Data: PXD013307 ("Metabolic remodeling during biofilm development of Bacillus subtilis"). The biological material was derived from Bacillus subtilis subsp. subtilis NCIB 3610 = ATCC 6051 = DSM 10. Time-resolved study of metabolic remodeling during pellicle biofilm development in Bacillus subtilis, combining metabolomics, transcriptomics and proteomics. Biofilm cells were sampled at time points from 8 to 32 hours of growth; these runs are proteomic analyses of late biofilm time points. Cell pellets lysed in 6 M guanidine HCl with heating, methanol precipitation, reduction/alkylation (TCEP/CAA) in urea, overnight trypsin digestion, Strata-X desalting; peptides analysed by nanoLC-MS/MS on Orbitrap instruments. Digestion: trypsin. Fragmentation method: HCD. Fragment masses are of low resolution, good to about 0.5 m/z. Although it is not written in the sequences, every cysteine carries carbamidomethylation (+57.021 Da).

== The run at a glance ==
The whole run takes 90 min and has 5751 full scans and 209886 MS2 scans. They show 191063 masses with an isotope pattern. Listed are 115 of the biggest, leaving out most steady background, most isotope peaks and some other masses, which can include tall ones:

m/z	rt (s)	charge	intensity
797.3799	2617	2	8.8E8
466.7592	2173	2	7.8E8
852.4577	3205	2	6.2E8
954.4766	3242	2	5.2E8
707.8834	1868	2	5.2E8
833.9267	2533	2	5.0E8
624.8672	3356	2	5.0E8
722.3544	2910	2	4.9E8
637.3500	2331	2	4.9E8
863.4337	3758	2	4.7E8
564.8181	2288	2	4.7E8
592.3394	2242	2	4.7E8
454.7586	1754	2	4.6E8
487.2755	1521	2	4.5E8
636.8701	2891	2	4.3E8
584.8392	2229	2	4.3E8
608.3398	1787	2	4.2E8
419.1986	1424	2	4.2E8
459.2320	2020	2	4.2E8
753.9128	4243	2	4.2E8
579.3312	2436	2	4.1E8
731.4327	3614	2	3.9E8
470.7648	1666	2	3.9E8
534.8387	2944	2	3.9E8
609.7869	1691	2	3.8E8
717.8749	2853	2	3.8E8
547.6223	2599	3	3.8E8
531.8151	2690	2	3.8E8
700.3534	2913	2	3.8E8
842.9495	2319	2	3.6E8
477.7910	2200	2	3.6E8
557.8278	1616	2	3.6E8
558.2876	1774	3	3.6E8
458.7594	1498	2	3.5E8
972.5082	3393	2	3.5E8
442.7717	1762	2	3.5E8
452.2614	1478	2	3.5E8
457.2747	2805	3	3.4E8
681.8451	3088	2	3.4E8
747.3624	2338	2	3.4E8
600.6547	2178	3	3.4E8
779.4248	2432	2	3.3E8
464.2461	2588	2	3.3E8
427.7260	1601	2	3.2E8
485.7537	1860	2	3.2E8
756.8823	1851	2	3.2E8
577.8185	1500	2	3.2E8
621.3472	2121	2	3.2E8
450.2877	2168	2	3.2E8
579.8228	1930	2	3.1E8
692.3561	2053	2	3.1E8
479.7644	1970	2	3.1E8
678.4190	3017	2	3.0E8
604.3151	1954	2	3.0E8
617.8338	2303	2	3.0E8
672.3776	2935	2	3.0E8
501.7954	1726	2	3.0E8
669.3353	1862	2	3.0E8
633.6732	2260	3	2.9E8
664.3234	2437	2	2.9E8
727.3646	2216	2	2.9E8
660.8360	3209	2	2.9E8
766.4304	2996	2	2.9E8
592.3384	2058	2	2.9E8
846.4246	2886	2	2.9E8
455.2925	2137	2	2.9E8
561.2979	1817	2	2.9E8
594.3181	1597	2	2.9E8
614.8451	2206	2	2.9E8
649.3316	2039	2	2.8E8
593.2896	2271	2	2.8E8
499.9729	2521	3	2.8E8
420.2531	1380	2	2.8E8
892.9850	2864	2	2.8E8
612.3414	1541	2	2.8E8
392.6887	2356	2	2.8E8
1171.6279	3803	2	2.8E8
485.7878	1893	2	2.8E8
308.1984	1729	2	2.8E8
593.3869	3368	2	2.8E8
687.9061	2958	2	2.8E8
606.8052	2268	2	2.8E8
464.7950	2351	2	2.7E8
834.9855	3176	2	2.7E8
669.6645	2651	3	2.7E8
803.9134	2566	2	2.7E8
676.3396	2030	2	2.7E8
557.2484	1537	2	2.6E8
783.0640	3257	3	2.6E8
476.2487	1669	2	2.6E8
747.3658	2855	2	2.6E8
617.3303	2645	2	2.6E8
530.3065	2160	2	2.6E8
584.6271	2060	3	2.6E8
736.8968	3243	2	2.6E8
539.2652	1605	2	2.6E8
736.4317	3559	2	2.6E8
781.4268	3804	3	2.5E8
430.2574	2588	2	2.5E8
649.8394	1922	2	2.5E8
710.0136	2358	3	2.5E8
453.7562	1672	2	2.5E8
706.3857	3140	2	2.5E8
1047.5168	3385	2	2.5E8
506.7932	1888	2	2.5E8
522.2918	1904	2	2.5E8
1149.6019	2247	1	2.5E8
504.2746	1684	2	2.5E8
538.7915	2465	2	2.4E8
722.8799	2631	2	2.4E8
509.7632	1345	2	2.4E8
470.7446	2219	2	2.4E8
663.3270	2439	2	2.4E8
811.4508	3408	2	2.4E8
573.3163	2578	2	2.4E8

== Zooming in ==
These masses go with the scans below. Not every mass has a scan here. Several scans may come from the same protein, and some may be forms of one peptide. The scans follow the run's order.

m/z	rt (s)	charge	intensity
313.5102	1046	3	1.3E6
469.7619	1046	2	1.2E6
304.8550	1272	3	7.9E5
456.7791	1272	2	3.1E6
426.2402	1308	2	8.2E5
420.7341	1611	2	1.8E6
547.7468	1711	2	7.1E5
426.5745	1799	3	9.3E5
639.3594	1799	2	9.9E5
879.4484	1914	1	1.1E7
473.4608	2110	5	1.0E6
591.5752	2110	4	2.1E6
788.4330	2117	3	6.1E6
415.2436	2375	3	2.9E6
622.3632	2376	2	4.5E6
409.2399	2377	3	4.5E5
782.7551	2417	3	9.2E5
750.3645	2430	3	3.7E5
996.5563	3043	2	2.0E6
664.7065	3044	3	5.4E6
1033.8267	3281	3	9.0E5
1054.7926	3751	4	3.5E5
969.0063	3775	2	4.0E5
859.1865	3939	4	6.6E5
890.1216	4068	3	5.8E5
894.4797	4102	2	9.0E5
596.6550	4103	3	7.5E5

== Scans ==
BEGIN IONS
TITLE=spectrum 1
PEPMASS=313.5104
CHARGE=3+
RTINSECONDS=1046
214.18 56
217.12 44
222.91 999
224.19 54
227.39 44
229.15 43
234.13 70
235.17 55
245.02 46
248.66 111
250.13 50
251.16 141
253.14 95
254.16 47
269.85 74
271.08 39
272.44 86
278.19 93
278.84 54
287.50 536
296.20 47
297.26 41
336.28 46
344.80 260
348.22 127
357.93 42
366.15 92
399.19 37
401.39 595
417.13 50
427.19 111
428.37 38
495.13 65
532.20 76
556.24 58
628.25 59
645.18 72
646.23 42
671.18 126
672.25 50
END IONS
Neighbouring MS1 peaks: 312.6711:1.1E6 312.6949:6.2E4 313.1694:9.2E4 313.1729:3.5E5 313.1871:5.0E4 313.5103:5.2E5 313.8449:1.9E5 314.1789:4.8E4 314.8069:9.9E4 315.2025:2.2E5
Fragment ions: y4^2 at 287.50, y5^2 +D at 344.80, y6^2 +I at 401.39, b2 +HI at 251.16, b3 +D at 366.15, b4 +E at 495.13, y3-17 at 427.19, y4-18^2 at 278.19, b3-18 at 348.22, y3^2 or a2 at 222.91, y3-17 isotope at 428.37
Peptide call: HIDELRR, 99%
Source protein: UDP-N-acetylglucosamine 1-carboxyvinyltransferase 2 (murAB, P19670)

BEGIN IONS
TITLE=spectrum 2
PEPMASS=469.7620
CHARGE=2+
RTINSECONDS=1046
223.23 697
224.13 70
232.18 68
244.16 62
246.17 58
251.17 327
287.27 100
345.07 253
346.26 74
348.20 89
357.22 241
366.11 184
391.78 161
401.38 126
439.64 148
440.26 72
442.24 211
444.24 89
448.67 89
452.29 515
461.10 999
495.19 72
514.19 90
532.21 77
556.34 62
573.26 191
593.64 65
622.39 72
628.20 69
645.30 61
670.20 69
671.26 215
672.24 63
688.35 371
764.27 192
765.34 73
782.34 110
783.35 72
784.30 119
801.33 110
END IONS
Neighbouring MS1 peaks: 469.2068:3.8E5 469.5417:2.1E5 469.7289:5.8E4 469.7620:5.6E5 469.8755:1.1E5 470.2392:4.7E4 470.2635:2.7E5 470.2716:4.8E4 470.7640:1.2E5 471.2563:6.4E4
The same neutral mass as scan 1, at another charge and at about the same time. Recurring here: that scan's b2, b3, b4, y4^2 and y6^2.
Fragment ions: y3 +LRR at 444.24, y4 +E at 573.26, y4^2 at 287.27, y5 +D at 688.35, y6 +I at 801.33, y6^2 at 401.38, b2 +HI at 251.17, b3 +D at 366.11, b4 +E at 495.19, b6 +LR at 764.27, y4-17 at 556.34, y5-17 at 671.26, y6-17 at 784.30, b3-18 at 348.20, a2 at 223.23, prec-18^2 at 461.10, y5-17 isotope at 672.24, b6 isotope at 765.34
Peptide call: HIDELRR, 99%
Source protein: UDP-N-acetylglucosamine 1-carboxyvinyltransferase 2 (murAB, P19670)

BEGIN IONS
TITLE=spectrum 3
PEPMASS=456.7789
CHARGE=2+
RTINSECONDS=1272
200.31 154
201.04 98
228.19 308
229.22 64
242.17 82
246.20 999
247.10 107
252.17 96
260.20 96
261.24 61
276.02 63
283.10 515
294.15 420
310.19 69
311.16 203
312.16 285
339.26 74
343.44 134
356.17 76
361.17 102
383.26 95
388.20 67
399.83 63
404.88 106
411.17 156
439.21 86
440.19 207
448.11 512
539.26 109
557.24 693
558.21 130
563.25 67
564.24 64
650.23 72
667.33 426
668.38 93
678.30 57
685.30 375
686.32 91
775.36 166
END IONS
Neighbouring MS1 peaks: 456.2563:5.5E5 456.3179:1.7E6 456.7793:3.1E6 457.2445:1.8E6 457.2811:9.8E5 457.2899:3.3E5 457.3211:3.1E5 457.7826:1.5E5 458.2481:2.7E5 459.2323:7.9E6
Fragment ions: y2 +VK at 246.20, y3 +D at 361.17, y5 +PV at 557.24, y6 +K at 685.30, y6^2 at 343.44, y7^2 +L at 399.83, b2 +NL at 228.19, b3 +K at 356.17, b6 +PVD at 667.33, y5-18 at 539.26, b3-17 at 339.26, b6-17 at 650.23, prec-18^2 at 448.11, y5 isotope at 558.21, b6 isotope at 668.38, y6 isotope at 686.32
Peptide call: NLKPVDVK, 99%
Source protein: UDP-N-acetylglucosamine 1-carboxyvinyltransferase 2 (murAB, P19670)

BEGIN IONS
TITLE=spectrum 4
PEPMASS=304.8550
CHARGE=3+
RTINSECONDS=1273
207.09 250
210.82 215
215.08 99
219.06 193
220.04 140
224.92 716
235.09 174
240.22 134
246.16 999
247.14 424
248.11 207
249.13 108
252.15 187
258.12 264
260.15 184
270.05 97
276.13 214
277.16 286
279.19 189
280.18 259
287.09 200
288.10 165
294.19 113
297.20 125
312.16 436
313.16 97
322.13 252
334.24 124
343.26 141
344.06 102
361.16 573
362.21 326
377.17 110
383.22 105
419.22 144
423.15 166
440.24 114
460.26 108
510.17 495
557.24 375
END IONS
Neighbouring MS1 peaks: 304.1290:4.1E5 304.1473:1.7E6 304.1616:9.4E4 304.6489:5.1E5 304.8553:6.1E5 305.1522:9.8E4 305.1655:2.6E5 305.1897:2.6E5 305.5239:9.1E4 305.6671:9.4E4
The same neutral mass as scan 3, at another charge and at about the same time. Shared peaks include scan 3's y2, y3 and y5.
Fragment ions: y2 +VK at 246.16, y3 +D at 361.16, y4 +V at 460.26, y5 +P at 557.24, y5^2 at 279.19, b6^2 or y6-18^2 at 334.24, y6^2 or y3-18 at 343.26
Peptide call: NLKPVDVK, 98%
Source protein: UDP-N-acetylglucosamine 1-carboxyvinyltransferase 2 (murAB, P19670)

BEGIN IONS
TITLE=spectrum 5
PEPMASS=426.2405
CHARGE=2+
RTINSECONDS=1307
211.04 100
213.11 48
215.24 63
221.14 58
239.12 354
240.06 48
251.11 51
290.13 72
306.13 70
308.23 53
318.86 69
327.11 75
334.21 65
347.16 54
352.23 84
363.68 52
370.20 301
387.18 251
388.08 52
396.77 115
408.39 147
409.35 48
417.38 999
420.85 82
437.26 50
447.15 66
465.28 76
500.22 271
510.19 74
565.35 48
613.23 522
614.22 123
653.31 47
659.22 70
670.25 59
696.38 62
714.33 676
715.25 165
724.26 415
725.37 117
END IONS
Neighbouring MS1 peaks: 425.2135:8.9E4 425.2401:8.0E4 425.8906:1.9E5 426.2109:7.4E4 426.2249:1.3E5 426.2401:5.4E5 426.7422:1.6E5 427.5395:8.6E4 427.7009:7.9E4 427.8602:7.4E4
Fragment ions: y2 +DR at 290.13, y3 +P at 387.18, y4 +I at 500.22, y5 +I at 613.23, y6 +T at 714.33, b2 +HT at 239.12, b3 +I at 352.23, b4 +I at 465.28, y3-17 at 370.20, y6-18 at 696.38, b2-18 at 221.14, b3-18 at 334.21, a2 at 211.04, a4 at 437.26, prec-18^2 at 417.38, y3 isotope at 388.08, y5 isotope at 614.22, y6 isotope at 715.25
Peptide call: HTIIPDR, 99%
Source protein: UDP-N-acetylglucosamine 1-carboxyvinyltransferase 2 (murAB, P19670)

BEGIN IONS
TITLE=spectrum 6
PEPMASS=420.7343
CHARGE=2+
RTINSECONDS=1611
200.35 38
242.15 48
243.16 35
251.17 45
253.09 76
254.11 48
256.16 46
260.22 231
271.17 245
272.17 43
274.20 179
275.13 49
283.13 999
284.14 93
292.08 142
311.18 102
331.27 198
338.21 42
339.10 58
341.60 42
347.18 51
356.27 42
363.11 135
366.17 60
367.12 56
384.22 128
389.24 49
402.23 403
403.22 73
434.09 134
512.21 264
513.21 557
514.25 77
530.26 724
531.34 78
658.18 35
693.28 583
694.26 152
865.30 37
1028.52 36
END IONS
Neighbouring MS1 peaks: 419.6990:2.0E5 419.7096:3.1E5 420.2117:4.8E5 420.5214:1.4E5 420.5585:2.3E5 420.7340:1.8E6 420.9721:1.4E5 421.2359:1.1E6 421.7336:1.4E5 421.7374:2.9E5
Fragment ions: y2 +LK at 260.22, y3 +A at 331.27, y4 +A at 402.23, y5 +Q at 530.26, y6 +Y at 693.28, y6^2 at 347.18, b2 +FY at 311.18, y2-18 at 242.15, y4-18 at 384.22, y5-18 at 512.21, y5-17 at 513.21, a2 at 283.13, y4 isotope at 403.22, y5-17 isotope at 514.25, y5 isotope at 531.34
Peptide call: FYQAALK, 99%
Source protein: Octanoyl-[GcvH]:protein N-octanoyltransferase (lipL, P39648)

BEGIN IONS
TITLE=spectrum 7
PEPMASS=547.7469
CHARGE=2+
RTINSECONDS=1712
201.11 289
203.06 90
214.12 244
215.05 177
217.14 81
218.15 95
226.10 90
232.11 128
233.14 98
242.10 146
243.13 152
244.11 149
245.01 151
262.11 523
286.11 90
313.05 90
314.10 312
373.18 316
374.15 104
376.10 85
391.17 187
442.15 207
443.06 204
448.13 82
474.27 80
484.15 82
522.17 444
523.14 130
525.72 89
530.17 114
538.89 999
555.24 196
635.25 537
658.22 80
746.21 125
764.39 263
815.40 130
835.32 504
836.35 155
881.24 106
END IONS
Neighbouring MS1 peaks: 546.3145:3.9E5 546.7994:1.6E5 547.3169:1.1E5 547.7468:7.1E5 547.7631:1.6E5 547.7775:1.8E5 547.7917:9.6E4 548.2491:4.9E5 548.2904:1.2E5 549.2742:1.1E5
Fragment ions: y2 +DK at 262.11, y3 +E at 391.17, y4 +M at 522.17, y5 +L at 635.25, y6 +E at 764.39, y7 +A at 835.32, y3-18 at 373.18, b2-18 at 242.10, b2-17 at 243.13, b3-18 at 313.05, b3-17 at 314.10, b4-18 at 442.15, b5-18 at 555.24, b7-18 at 815.40, a2 at 232.11, prec-18^2 at 538.89, y4 isotope at 523.14, y7 isotope at 836.35
Peptide call: QMAELMEDK, 99%
Source protein: Protease synthase and sporulation protein PAI 2 (paiB, P21341)

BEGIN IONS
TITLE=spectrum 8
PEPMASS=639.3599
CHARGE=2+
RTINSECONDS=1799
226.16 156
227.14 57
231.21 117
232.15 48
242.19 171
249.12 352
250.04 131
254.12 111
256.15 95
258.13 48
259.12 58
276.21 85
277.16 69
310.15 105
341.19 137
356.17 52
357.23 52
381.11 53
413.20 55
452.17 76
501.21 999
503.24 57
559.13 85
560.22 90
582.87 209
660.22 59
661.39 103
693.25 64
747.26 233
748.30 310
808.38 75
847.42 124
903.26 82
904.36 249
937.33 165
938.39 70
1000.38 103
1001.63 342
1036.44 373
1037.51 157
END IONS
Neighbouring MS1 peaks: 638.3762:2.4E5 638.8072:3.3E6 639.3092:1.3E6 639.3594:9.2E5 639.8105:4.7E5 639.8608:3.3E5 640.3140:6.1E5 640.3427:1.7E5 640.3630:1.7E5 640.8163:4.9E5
Fragment ions: y2 +YK at 310.15, y3 +A at 381.11, y6 +IQA at 693.25, y8 +ED at 937.33, y9 +V at 1036.44, y10^2 +K at 582.87, b2 +IK at 242.19, b3 +V at 341.19, y8 isotope at 938.39, y9 isotope at 1037.51
Peptide call: IKVEDIQAAYK, 99%
Source protein: Protease synthase and sporulation protein PAI 2 (paiB, P21341)

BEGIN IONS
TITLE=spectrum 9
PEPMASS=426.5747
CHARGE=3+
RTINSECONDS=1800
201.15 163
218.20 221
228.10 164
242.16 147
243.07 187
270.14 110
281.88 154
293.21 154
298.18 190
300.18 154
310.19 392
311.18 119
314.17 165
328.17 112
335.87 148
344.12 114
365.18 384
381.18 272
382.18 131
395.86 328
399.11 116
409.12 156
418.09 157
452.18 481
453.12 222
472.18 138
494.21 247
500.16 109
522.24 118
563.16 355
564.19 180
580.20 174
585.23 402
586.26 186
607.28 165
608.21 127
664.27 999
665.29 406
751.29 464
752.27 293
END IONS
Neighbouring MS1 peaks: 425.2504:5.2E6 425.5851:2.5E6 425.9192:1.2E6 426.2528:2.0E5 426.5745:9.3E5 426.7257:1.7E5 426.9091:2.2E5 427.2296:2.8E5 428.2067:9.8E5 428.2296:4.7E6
The same neutral mass as scan 8, in a different charge state and at about the same time. Recurring here: that scan's b2, y2 and y3.
Fragment ions: y2 +YK at 310.19, y3 +A at 381.18, y4 +A at 452.18, y5 +Q at 580.20, b2 +IK at 242.16, b5 +VED at 585.23, b5^2 at 293.21, b5 isotope at 586.26
Peptide call: IKVEDIQAAYK, 99%
Source protein: Protease synthase and sporulation protein PAI 2 (paiB, P21341)

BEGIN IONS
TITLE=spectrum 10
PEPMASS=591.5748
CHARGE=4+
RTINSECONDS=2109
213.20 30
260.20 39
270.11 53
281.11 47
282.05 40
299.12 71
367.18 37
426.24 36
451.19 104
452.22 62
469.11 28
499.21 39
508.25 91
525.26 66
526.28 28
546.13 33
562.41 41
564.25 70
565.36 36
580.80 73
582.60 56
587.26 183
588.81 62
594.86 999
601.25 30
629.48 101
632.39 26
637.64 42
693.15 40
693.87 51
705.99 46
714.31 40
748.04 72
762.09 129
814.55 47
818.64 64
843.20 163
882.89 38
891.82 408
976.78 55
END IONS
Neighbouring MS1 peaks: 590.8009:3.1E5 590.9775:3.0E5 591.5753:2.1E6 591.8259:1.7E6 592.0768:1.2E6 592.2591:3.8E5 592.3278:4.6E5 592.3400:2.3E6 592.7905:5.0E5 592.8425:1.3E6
Fragment ions: y2 +IK at 260.20, y4 +QH at 525.26, y10^2 at 580.80, y12^2 +HL at 705.99, y14^2 +GC at 814.55, y15^2 +G at 843.20, y16^2 +P at 891.82, y16^3 at 594.86, y18^2 +GL at 976.78, b3 +QAV at 299.12, b5 +IG at 469.11, y4-17 at 508.25, b3-18 at 281.11, b5-18 at 451.19, b6-18 at 564.25, prec-18^4 at 587.26, y4 isotope at 526.28
Peptide call: QAVIGLPGGCHLGPRPIDQHIK, 99%
Source protein: UDP-N-acetylglucosamine 1-carboxyvinyltransferase 2 (murAB, P19670)

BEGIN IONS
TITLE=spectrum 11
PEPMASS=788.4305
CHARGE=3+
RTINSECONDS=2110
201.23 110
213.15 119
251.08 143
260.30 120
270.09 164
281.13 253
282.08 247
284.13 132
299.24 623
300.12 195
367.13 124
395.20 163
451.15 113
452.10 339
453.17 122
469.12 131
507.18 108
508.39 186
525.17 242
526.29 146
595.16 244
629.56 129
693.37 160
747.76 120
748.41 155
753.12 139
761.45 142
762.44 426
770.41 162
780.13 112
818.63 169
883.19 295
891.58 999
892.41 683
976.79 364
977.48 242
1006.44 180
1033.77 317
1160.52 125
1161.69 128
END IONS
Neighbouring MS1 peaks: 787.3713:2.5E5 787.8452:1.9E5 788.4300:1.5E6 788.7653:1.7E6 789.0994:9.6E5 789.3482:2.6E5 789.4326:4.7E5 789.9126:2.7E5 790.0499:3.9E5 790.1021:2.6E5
The same neutral mass as scan 10, in a different charge state and at about the same time. Shared peaks include scan 10's b3, b5, y2, y4, y16^2 and y18^2.
Fragment ions: y2 +IK at 260.30, y4 +QH at 525.17, y6 +ID at 753.12, y8 +RP at 1006.44, y10 +GP at 1160.52, y16^2 at 891.58, y18^2 +GL at 976.79, b3 +QAV at 299.24, b5 +IG at 469.12, y4-18 at 507.18, b3-18 at 281.13, b4-17 at 395.20, b5-18 at 451.15, b5-17 at 452.10, b15-18^2 at 748.41, b5-17 isotope at 453.17
Peptide call: QAVIGLPGGCHLGPRPIDQHIK, 90%
Source protein: UDP-N-acetylglucosamine 1-carboxyvinyltransferase 2 (murAB, P19670)

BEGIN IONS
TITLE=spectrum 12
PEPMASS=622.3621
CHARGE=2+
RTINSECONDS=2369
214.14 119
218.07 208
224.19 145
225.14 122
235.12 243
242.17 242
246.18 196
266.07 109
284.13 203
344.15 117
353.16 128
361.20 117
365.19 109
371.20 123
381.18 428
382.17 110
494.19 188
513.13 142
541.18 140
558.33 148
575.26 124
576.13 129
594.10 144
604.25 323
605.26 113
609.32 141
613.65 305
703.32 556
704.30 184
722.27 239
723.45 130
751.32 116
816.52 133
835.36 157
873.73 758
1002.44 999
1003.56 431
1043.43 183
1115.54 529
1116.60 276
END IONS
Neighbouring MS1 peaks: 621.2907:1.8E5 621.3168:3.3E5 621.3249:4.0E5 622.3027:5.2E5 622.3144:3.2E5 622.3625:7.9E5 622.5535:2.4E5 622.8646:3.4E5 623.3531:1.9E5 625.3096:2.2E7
Fragment ions: y2 +WR at 361.20, y4 +TI at 575.26, y6 +GA at 703.32, y7 +L at 816.52, y9 +EG at 1002.44, y10 +L at 1115.54, b2 +KL at 242.17, b3 +E at 371.20, b5 +GL at 541.18, y2-17 at 344.15, b2-18 at 224.19, b3-18 at 353.16, a2 at 214.14, y10^2 or y4-17 at 558.33, prec-18^2 at 613.65, y6 isotope at 704.30, y9 isotope at 1003.56, y10 isotope at 1116.60
Peptide call: KLEGLGATIWR, 99%
Source protein: UDP-N-acetylglucosamine 1-carboxyvinyltransferase 2 (murAB, P19670)

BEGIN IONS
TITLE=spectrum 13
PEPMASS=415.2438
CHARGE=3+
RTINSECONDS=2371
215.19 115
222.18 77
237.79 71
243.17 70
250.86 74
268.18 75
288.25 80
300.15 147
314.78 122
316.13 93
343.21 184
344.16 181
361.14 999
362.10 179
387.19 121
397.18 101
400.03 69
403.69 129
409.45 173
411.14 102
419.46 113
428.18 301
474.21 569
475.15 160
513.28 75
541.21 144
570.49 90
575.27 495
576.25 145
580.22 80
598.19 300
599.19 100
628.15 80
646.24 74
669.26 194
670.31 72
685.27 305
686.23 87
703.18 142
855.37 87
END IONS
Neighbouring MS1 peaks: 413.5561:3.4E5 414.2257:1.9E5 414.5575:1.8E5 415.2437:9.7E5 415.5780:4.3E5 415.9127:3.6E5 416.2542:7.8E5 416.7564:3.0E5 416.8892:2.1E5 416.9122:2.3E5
Same neutral mass as scan 12, in a different charge state and at about the same time. The peaks in common include that scan's b5, y2, y4 and y6.
Fragment ions: y2 +WR at 361.14, y3 +I at 474.21, y3^2 at 237.79, y4 +T at 575.27, y4^2 at 288.25, y5 +A at 646.24, y6 +G at 703.18, b4 at 428.18, b5 +L at 541.21, b6 +G at 598.19, b6^2 at 300.15, b7 +A at 669.26, y5-18^2 at 314.78, b4-17 at 411.14, b6-18 at 580.22, a5 at 513.28, prec-18^3 at 409.45, y2 isotope at 362.10, y3 isotope at 475.15, y4 isotope at 576.25, b6 isotope at 599.19, b7 isotope at 670.31
Peptide call: KLEGLGATIWR, 99%
Source protein: UDP-N-acetylglucosamine 1-carboxyvinyltransferase 2 (murAB, P19670)

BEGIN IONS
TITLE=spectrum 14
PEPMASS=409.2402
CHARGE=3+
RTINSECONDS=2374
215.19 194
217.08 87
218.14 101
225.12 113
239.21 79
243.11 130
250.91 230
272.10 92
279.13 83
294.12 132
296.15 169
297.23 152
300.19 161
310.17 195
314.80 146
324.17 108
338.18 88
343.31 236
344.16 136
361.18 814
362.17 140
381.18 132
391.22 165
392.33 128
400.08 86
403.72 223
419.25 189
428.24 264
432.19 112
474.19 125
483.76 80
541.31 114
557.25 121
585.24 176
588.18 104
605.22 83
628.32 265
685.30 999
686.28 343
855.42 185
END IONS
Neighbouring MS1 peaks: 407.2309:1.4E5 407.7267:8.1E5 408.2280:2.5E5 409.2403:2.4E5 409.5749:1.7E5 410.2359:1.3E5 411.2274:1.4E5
Compared with scan 13, the neutral mass is about 18.01 Da lighter. Recurring here: that scan's b5, y2 and y3. Moved by the same mass, divided by the ion's charge: that scan's y4 to 557.25, y4^2 to 279.13, y5 to 628.32, y6 to 685.30.
Fragment ions: y2 +WR at 361.18, y3 +I at 474.19, y4 +T[-18.0106] at 557.25, y4^2 at 279.13, y5 +A at 628.32, y5^2 at 314.80, y6 +G at 685.30, y6^2 at 343.31, y8 +GL at 855.42, b5 at 541.31, y9-18^2 at 483.76, b2-17 at 225.12, b4 or y8^2 at 428.24, y2 isotope at 362.17, y6 isotope at 686.28
Peptide call: KLEGLGAT[-18.0106]IWR, 90%
Source protein: UDP-N-acetylglucosamine 1-carboxyvinyltransferase 2 (murAB, P19670)

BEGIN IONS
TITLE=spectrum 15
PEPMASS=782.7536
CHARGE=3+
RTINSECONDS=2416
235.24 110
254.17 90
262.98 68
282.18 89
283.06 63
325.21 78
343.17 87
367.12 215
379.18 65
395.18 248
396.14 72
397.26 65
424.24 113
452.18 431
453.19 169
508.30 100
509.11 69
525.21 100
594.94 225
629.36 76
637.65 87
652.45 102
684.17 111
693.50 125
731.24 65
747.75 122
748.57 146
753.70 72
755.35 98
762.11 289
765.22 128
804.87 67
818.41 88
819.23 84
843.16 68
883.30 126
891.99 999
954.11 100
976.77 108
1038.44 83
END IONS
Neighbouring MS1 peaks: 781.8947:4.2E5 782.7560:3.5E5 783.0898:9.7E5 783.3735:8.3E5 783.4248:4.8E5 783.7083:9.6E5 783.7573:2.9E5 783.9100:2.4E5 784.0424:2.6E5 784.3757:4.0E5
Compared with scan 11, this peptide measures about 17.03 Da lighter. Recurring here: scan 11's y4 and y18^2. Moved by the same mass: that scan's b3 to 282.18, b5 to 452.18.
Fragment ions: y4 at 525.21, y4^2 at 262.98, y11^2 at 637.65, y15^2 at 843.16, y16^3 +P at 594.94, y18^2 +GL at 976.77, b3 +[-17.0265]-QAV at 282.18, b4 +I at 395.18, b5 +G at 452.18, y3-18 at 379.18, y4-17 at 508.30, a3 at 254.17, a4 at 367.12, a5 at 424.24, b4 isotope at 396.14, b5 isotope at 453.19
Peptide call: [-17.0265]-QAVIGLPGGCHLGPRPIDQHIK, 90%
Source protein: UDP-N-acetylglucosamine 1-carboxyvinyltransferase 2 (murAB, P19670)

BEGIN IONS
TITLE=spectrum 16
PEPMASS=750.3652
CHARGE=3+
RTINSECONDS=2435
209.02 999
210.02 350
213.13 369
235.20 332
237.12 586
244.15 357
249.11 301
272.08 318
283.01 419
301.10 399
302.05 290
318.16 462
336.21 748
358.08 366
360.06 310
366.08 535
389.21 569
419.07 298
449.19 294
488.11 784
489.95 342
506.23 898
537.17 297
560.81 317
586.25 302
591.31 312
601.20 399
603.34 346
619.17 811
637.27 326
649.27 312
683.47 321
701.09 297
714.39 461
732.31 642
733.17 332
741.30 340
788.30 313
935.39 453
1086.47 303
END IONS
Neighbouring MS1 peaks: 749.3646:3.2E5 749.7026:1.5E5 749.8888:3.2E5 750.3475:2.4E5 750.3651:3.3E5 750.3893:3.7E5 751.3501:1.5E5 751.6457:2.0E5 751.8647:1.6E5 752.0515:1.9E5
Fragment ions: y4 at 389.21, y5 +V at 488.11, y6 +I at 601.20, y7 +L at 714.39, y12^2 at 637.27, a2 or b4^2 at 249.11
Peptide call: EM[+15.9949]GYHIETSDDQLLIVGGQK, 90%
Source protein: UDP-N-acetylglucosamine 1-carboxyvinyltransferase 2 (murAB, P19670)

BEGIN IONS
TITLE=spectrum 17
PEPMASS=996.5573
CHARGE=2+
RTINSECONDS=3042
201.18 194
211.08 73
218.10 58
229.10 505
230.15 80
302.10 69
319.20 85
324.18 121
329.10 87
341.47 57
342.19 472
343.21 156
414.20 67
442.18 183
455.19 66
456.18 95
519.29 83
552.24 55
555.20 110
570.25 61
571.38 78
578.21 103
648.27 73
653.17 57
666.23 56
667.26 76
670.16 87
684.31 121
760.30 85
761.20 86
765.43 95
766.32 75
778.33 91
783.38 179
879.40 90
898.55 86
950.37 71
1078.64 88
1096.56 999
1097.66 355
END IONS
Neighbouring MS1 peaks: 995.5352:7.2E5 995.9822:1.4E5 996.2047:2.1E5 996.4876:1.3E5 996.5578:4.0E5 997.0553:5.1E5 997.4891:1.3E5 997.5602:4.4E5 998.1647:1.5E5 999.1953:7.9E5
Fragment ions: y2 +AK at 218.10, y3 +T at 319.20, y5 +SL at 519.29, y6 +E at 648.27, y8 +HL at 898.55, y10 +PT at 1096.56, b2 +EV at 229.10, b3 +I at 342.19, b4 +I at 455.19, b5 +D at 570.25, b6 +N at 684.31, b7 +V at 783.38, y3-17 at 302.10, y4-18 at 414.20, y10-18 at 1078.64, b2-18 at 211.08, b3-18 at 324.18, b5-18 at 552.24, b6-18 at 666.23, b6-17 at 667.26, b7-18 at 765.43, b8-17 at 879.40, a2 or y2-17 at 201.18, y10 isotope at 1097.66
Peptide call: EVIIDNVIPTHLESLTAK, 99%
Source protein: UDP-N-acetylglucosamine 1-carboxyvinyltransferase 2 (murAB, P19670)

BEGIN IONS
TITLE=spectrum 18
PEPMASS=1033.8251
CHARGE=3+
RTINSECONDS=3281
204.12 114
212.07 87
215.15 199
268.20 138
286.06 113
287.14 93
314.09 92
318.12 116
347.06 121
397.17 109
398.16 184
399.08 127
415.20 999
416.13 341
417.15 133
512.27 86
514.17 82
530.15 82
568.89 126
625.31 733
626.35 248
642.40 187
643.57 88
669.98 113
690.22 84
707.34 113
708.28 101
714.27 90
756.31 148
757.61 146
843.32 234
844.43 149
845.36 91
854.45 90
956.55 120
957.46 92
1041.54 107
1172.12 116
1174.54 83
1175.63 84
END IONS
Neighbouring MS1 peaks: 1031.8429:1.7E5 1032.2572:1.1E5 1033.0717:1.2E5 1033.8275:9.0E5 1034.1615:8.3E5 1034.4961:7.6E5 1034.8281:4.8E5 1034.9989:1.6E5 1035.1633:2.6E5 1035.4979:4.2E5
Fragment ions: y2 +GK at 204.12, y3 +N at 318.12, y4 +P at 415.20, y6 +PL at 625.31, y7 +M at 756.31, y9 +IS at 956.55, y11 +SM at 1174.54, b7 at 707.34, b8 +F at 854.45, b12^2 at 642.40, b14^2 +MV at 757.61, y4-18 at 397.17, y4-17 at 398.16, b7-17 at 690.22, a2 at 215.15, y8 or y16^2 at 843.32, y4 isotope at 416.13, y6 isotope at 626.35, y9 isotope at 957.46
Peptide call: EIGGNVHFENGEMVVDPTSMISMPLPNGK, 90%
Source protein: UDP-N-acetylglucosamine 1-carboxyvinyltransferase 2 (murAB, P19670)

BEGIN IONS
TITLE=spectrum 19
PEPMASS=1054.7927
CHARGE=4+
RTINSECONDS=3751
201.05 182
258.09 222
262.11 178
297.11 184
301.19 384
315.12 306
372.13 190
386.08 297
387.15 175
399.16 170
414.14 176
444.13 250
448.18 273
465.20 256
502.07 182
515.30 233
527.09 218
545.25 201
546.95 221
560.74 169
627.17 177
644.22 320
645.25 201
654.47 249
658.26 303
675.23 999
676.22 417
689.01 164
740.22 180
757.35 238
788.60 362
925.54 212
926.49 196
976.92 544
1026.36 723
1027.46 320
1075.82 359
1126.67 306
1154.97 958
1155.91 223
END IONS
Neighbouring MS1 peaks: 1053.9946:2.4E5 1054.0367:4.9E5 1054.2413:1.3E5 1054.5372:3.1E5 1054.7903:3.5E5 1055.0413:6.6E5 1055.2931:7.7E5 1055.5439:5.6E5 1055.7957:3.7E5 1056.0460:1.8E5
Fragment ions: y4 at 465.20, y6 +PL at 675.23, y7 +L at 788.60, y8 +H at 925.54, y12^2 at 654.47, y20^2 at 1075.82, y22^2 +GT at 1154.97, b2 +VT at 201.05, b3 +N at 315.12, b4 +A at 386.08, b5 +E at 515.30, b6 +E at 644.22, b7 +I at 757.35, y4-17 at 448.18, b3-18 at 297.11, b6-17 at 627.17, b7-17 at 740.22, y9 or y19^2 at 1026.36, y6 isotope at 676.22
Peptide call: VTNAEEIWNFVQENSFGTVVTTEQGKPIATHLPLGFNK, 85% or VTNAEDIWNFVQENSFGTIVTTEQGKPIATHLPLGFNK, 5%
The evidence is split between these peptides.
Source protein: Protease synthase and sporulation protein PAI 2 (paiB, P21341)

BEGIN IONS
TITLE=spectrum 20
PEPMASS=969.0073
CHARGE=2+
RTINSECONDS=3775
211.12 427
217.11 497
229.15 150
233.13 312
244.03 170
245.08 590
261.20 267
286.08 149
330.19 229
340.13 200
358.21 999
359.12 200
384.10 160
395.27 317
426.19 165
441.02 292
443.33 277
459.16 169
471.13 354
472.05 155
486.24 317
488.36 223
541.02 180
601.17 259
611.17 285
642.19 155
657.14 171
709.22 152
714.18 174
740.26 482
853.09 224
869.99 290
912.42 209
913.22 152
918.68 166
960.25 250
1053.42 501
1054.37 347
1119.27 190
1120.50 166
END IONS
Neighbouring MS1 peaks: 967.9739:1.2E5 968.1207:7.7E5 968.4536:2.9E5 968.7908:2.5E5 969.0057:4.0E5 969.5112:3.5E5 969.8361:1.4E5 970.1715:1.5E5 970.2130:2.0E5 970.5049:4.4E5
Fragment ions: y3 +GYR at 395.27, y5 +SE at 611.17, y6 +E at 740.26, y7 +L at 853.09, y9 +SL at 1053.42, y16^2 at 912.42, b2 +LP at 211.12, b3 +F at 358.21, b4 +L at 471.13, b6 +QD at 714.18, b3-18 at 340.13, a3 at 330.19, a4 at 443.33, prec-18^2 at 960.25, b3 isotope at 359.12, b4 isotope at 472.05, y9 isotope at 1054.37
Peptide call: LPFLQDGISLLESEGYR, 99%
Source protein: Octanoyl-[GcvH]:protein N-octanoyltransferase (lipL, P39648)

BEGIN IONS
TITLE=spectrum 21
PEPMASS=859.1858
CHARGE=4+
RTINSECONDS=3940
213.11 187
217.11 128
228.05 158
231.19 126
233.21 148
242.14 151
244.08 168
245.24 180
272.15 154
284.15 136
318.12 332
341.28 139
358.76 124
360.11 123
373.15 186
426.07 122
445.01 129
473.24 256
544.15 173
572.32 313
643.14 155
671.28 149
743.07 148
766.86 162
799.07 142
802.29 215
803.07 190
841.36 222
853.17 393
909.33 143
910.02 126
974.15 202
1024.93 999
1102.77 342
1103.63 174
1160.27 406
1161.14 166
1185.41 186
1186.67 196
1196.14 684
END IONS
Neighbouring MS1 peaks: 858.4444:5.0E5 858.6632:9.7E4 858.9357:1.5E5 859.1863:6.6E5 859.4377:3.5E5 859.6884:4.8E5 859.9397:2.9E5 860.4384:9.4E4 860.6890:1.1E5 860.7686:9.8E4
Fragment ions: y15^2 at 853.17, y16^2 +I at 909.33, y17^2 +E at 974.15, y18^2 +T at 1024.93, y20^2 +GV at 1102.77, y21^2 +D at 1160.27, y23^3 +MA at 841.36, b4 at 360.11, b5 +L at 473.24, b6 +V at 572.32, b7 +V at 671.28, y22-18^2 at 1186.67
Peptide call: AGACLVVAGLMADGVTEITGLEHIDRGYSSLEK selected as M+1, 90%
Source protein: UDP-N-acetylglucosamine 1-carboxyvinyltransferase 2 (murAB, P19670)

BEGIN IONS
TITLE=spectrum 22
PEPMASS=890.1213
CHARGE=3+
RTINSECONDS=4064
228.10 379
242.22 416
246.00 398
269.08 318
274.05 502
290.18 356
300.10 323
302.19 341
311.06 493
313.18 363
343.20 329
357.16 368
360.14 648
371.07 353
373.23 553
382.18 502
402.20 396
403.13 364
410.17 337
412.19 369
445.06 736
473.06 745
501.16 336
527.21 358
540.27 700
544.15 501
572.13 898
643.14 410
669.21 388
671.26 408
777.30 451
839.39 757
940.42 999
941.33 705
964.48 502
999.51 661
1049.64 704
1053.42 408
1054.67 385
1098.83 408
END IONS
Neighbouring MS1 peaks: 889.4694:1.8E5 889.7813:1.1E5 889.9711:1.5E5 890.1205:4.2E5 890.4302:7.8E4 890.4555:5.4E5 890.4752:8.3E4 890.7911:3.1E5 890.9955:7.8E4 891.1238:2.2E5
Fragment ions: y2 +DR at 290.18, y4 +HI at 540.27, y5 +E at 669.21, y7 +GL at 839.39, y8 +T at 940.42, y9 +I at 1053.42, y19^2 at 999.51, y21^2 +VV at 1098.83, b4 at 360.14, b5 +L at 473.06, b6 +V at 572.13, b7 +V at 671.26, y8 isotope at 941.33
Peptide call: AGACLVVAGLMADGVTEITGLEHIDR, 90%
Source protein: UDP-N-acetylglucosamine 1-carboxyvinyltransferase 2 (murAB, P19670)

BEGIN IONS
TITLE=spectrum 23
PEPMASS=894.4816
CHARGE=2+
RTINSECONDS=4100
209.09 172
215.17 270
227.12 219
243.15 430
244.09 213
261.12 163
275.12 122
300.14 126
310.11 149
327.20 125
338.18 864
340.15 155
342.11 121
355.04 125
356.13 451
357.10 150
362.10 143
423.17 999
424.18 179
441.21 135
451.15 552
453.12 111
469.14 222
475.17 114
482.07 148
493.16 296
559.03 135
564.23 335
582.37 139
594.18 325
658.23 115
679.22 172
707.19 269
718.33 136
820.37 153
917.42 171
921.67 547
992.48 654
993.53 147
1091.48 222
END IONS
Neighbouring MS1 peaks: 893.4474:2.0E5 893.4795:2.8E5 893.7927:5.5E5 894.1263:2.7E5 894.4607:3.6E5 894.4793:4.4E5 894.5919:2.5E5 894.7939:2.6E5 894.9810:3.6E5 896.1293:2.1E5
Fragment ions: y3 +GAK at 275.12, y5 +SM at 493.16, y6 +T at 594.18, y7 +L at 707.19, y8 +L at 820.37, y9 +T at 921.67, y10 +A at 992.48, y11 +V at 1091.48, b2 +EP at 227.12, b3 +E at 356.13, b4 +I at 469.14, b5 +I at 582.37, y5-18 at 475.17, b2-18 at 209.09, b3-18 at 338.18, b4-18 at 451.15, b5-18 at 564.23, b6-18 at 679.22, a4 at 441.21, b3 isotope at 357.10, y10 isotope at 993.53
Peptide call: EPEIIDVATLLTSMGAK, 99%
Source protein: UDP-N-acetylglucosamine 1-carboxyvinyltransferase 2 (murAB, P19670)

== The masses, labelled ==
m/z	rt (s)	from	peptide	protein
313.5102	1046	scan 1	HIDELRR	murAB
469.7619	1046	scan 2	HIDELRR	murAB
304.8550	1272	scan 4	NLKPVDVK	murAB
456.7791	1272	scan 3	NLKPVDVK	murAB
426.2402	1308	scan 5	HTIIPDR	murAB
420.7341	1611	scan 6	FYQAALK	lipL
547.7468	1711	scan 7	QMAELMEDK	paiB
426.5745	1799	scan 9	IKVEDIQAAYK	paiB
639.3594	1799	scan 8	IKVEDIQAAYK	paiB
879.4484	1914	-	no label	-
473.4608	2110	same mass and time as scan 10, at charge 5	QAVIGLPGGCHLGPRPIDQHIK	murAB
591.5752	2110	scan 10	QAVIGLPGGCHLGPRPIDQHIK	murAB
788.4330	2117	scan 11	QAVIGLPGGCHLGPRPIDQHIK	murAB
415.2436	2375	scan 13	KLEGLGATIWR	murAB
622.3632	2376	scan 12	KLEGLGATIWR	murAB
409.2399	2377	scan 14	KLEGLGAT[-18.0106]IWR	murAB
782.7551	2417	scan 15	[-17.0265]-QAVIGLPGGCHLGPRPIDQHIK	murAB
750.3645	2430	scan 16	EM[+15.9949]GYHIETSDDQLLIVGGQK	murAB
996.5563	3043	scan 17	EVIIDNVIPTHLESLTAK	murAB
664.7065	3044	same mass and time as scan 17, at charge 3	EVIIDNVIPTHLESLTAK	murAB
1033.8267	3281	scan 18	EIGGNVHFENGEMVVDPTSMISMPLPNGK	murAB
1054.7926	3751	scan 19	VTNAEEIWNFVQENSFGTVVTTEQGKPIATHLPLGFNK	paiB
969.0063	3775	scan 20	LPFLQDGISLLESEGYR	lipL
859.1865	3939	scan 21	AGACLVVAGLMADGVTEITGLEHIDRGYSSLEK selected as M+1	murAB
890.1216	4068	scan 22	AGACLVVAGLMADGVTEITGLEHIDR	murAB
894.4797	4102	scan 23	EPEIIDVATLLTSMGAK	murAB
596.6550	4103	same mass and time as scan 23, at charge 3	EPEIIDVATLLTSMGAK	murAB

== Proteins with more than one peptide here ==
- Scans 1, 2, 3, 4, 5, 10, 11, 12, 13, 14, 15, 16, 17, 18, 21, 22 and 23: 11 peptides of UDP-N-acetylglucosamine 1-carboxyvinyltransferase 2 (murAB, P19670). These scans cover residues 59-87, 107-128, 188-204, 226-232, 248-265, 268-295, 334-340 and 372-415 of its 429 residues.
- Scans 6 and 20: 2 peptides of Octanoyl-[GcvH]:protein N-octanoyltransferase (lipL, P39648). These scans cover residues 69-85 and 197-203 of its 281 residues.
- Scans 7, 8, 9 and 19: 3 peptides of Protease synthase and sporulation protein PAI 2 (paiB, P21341). These scans cover residues 9-46, 157-167 and 194-202 of its 207 residues.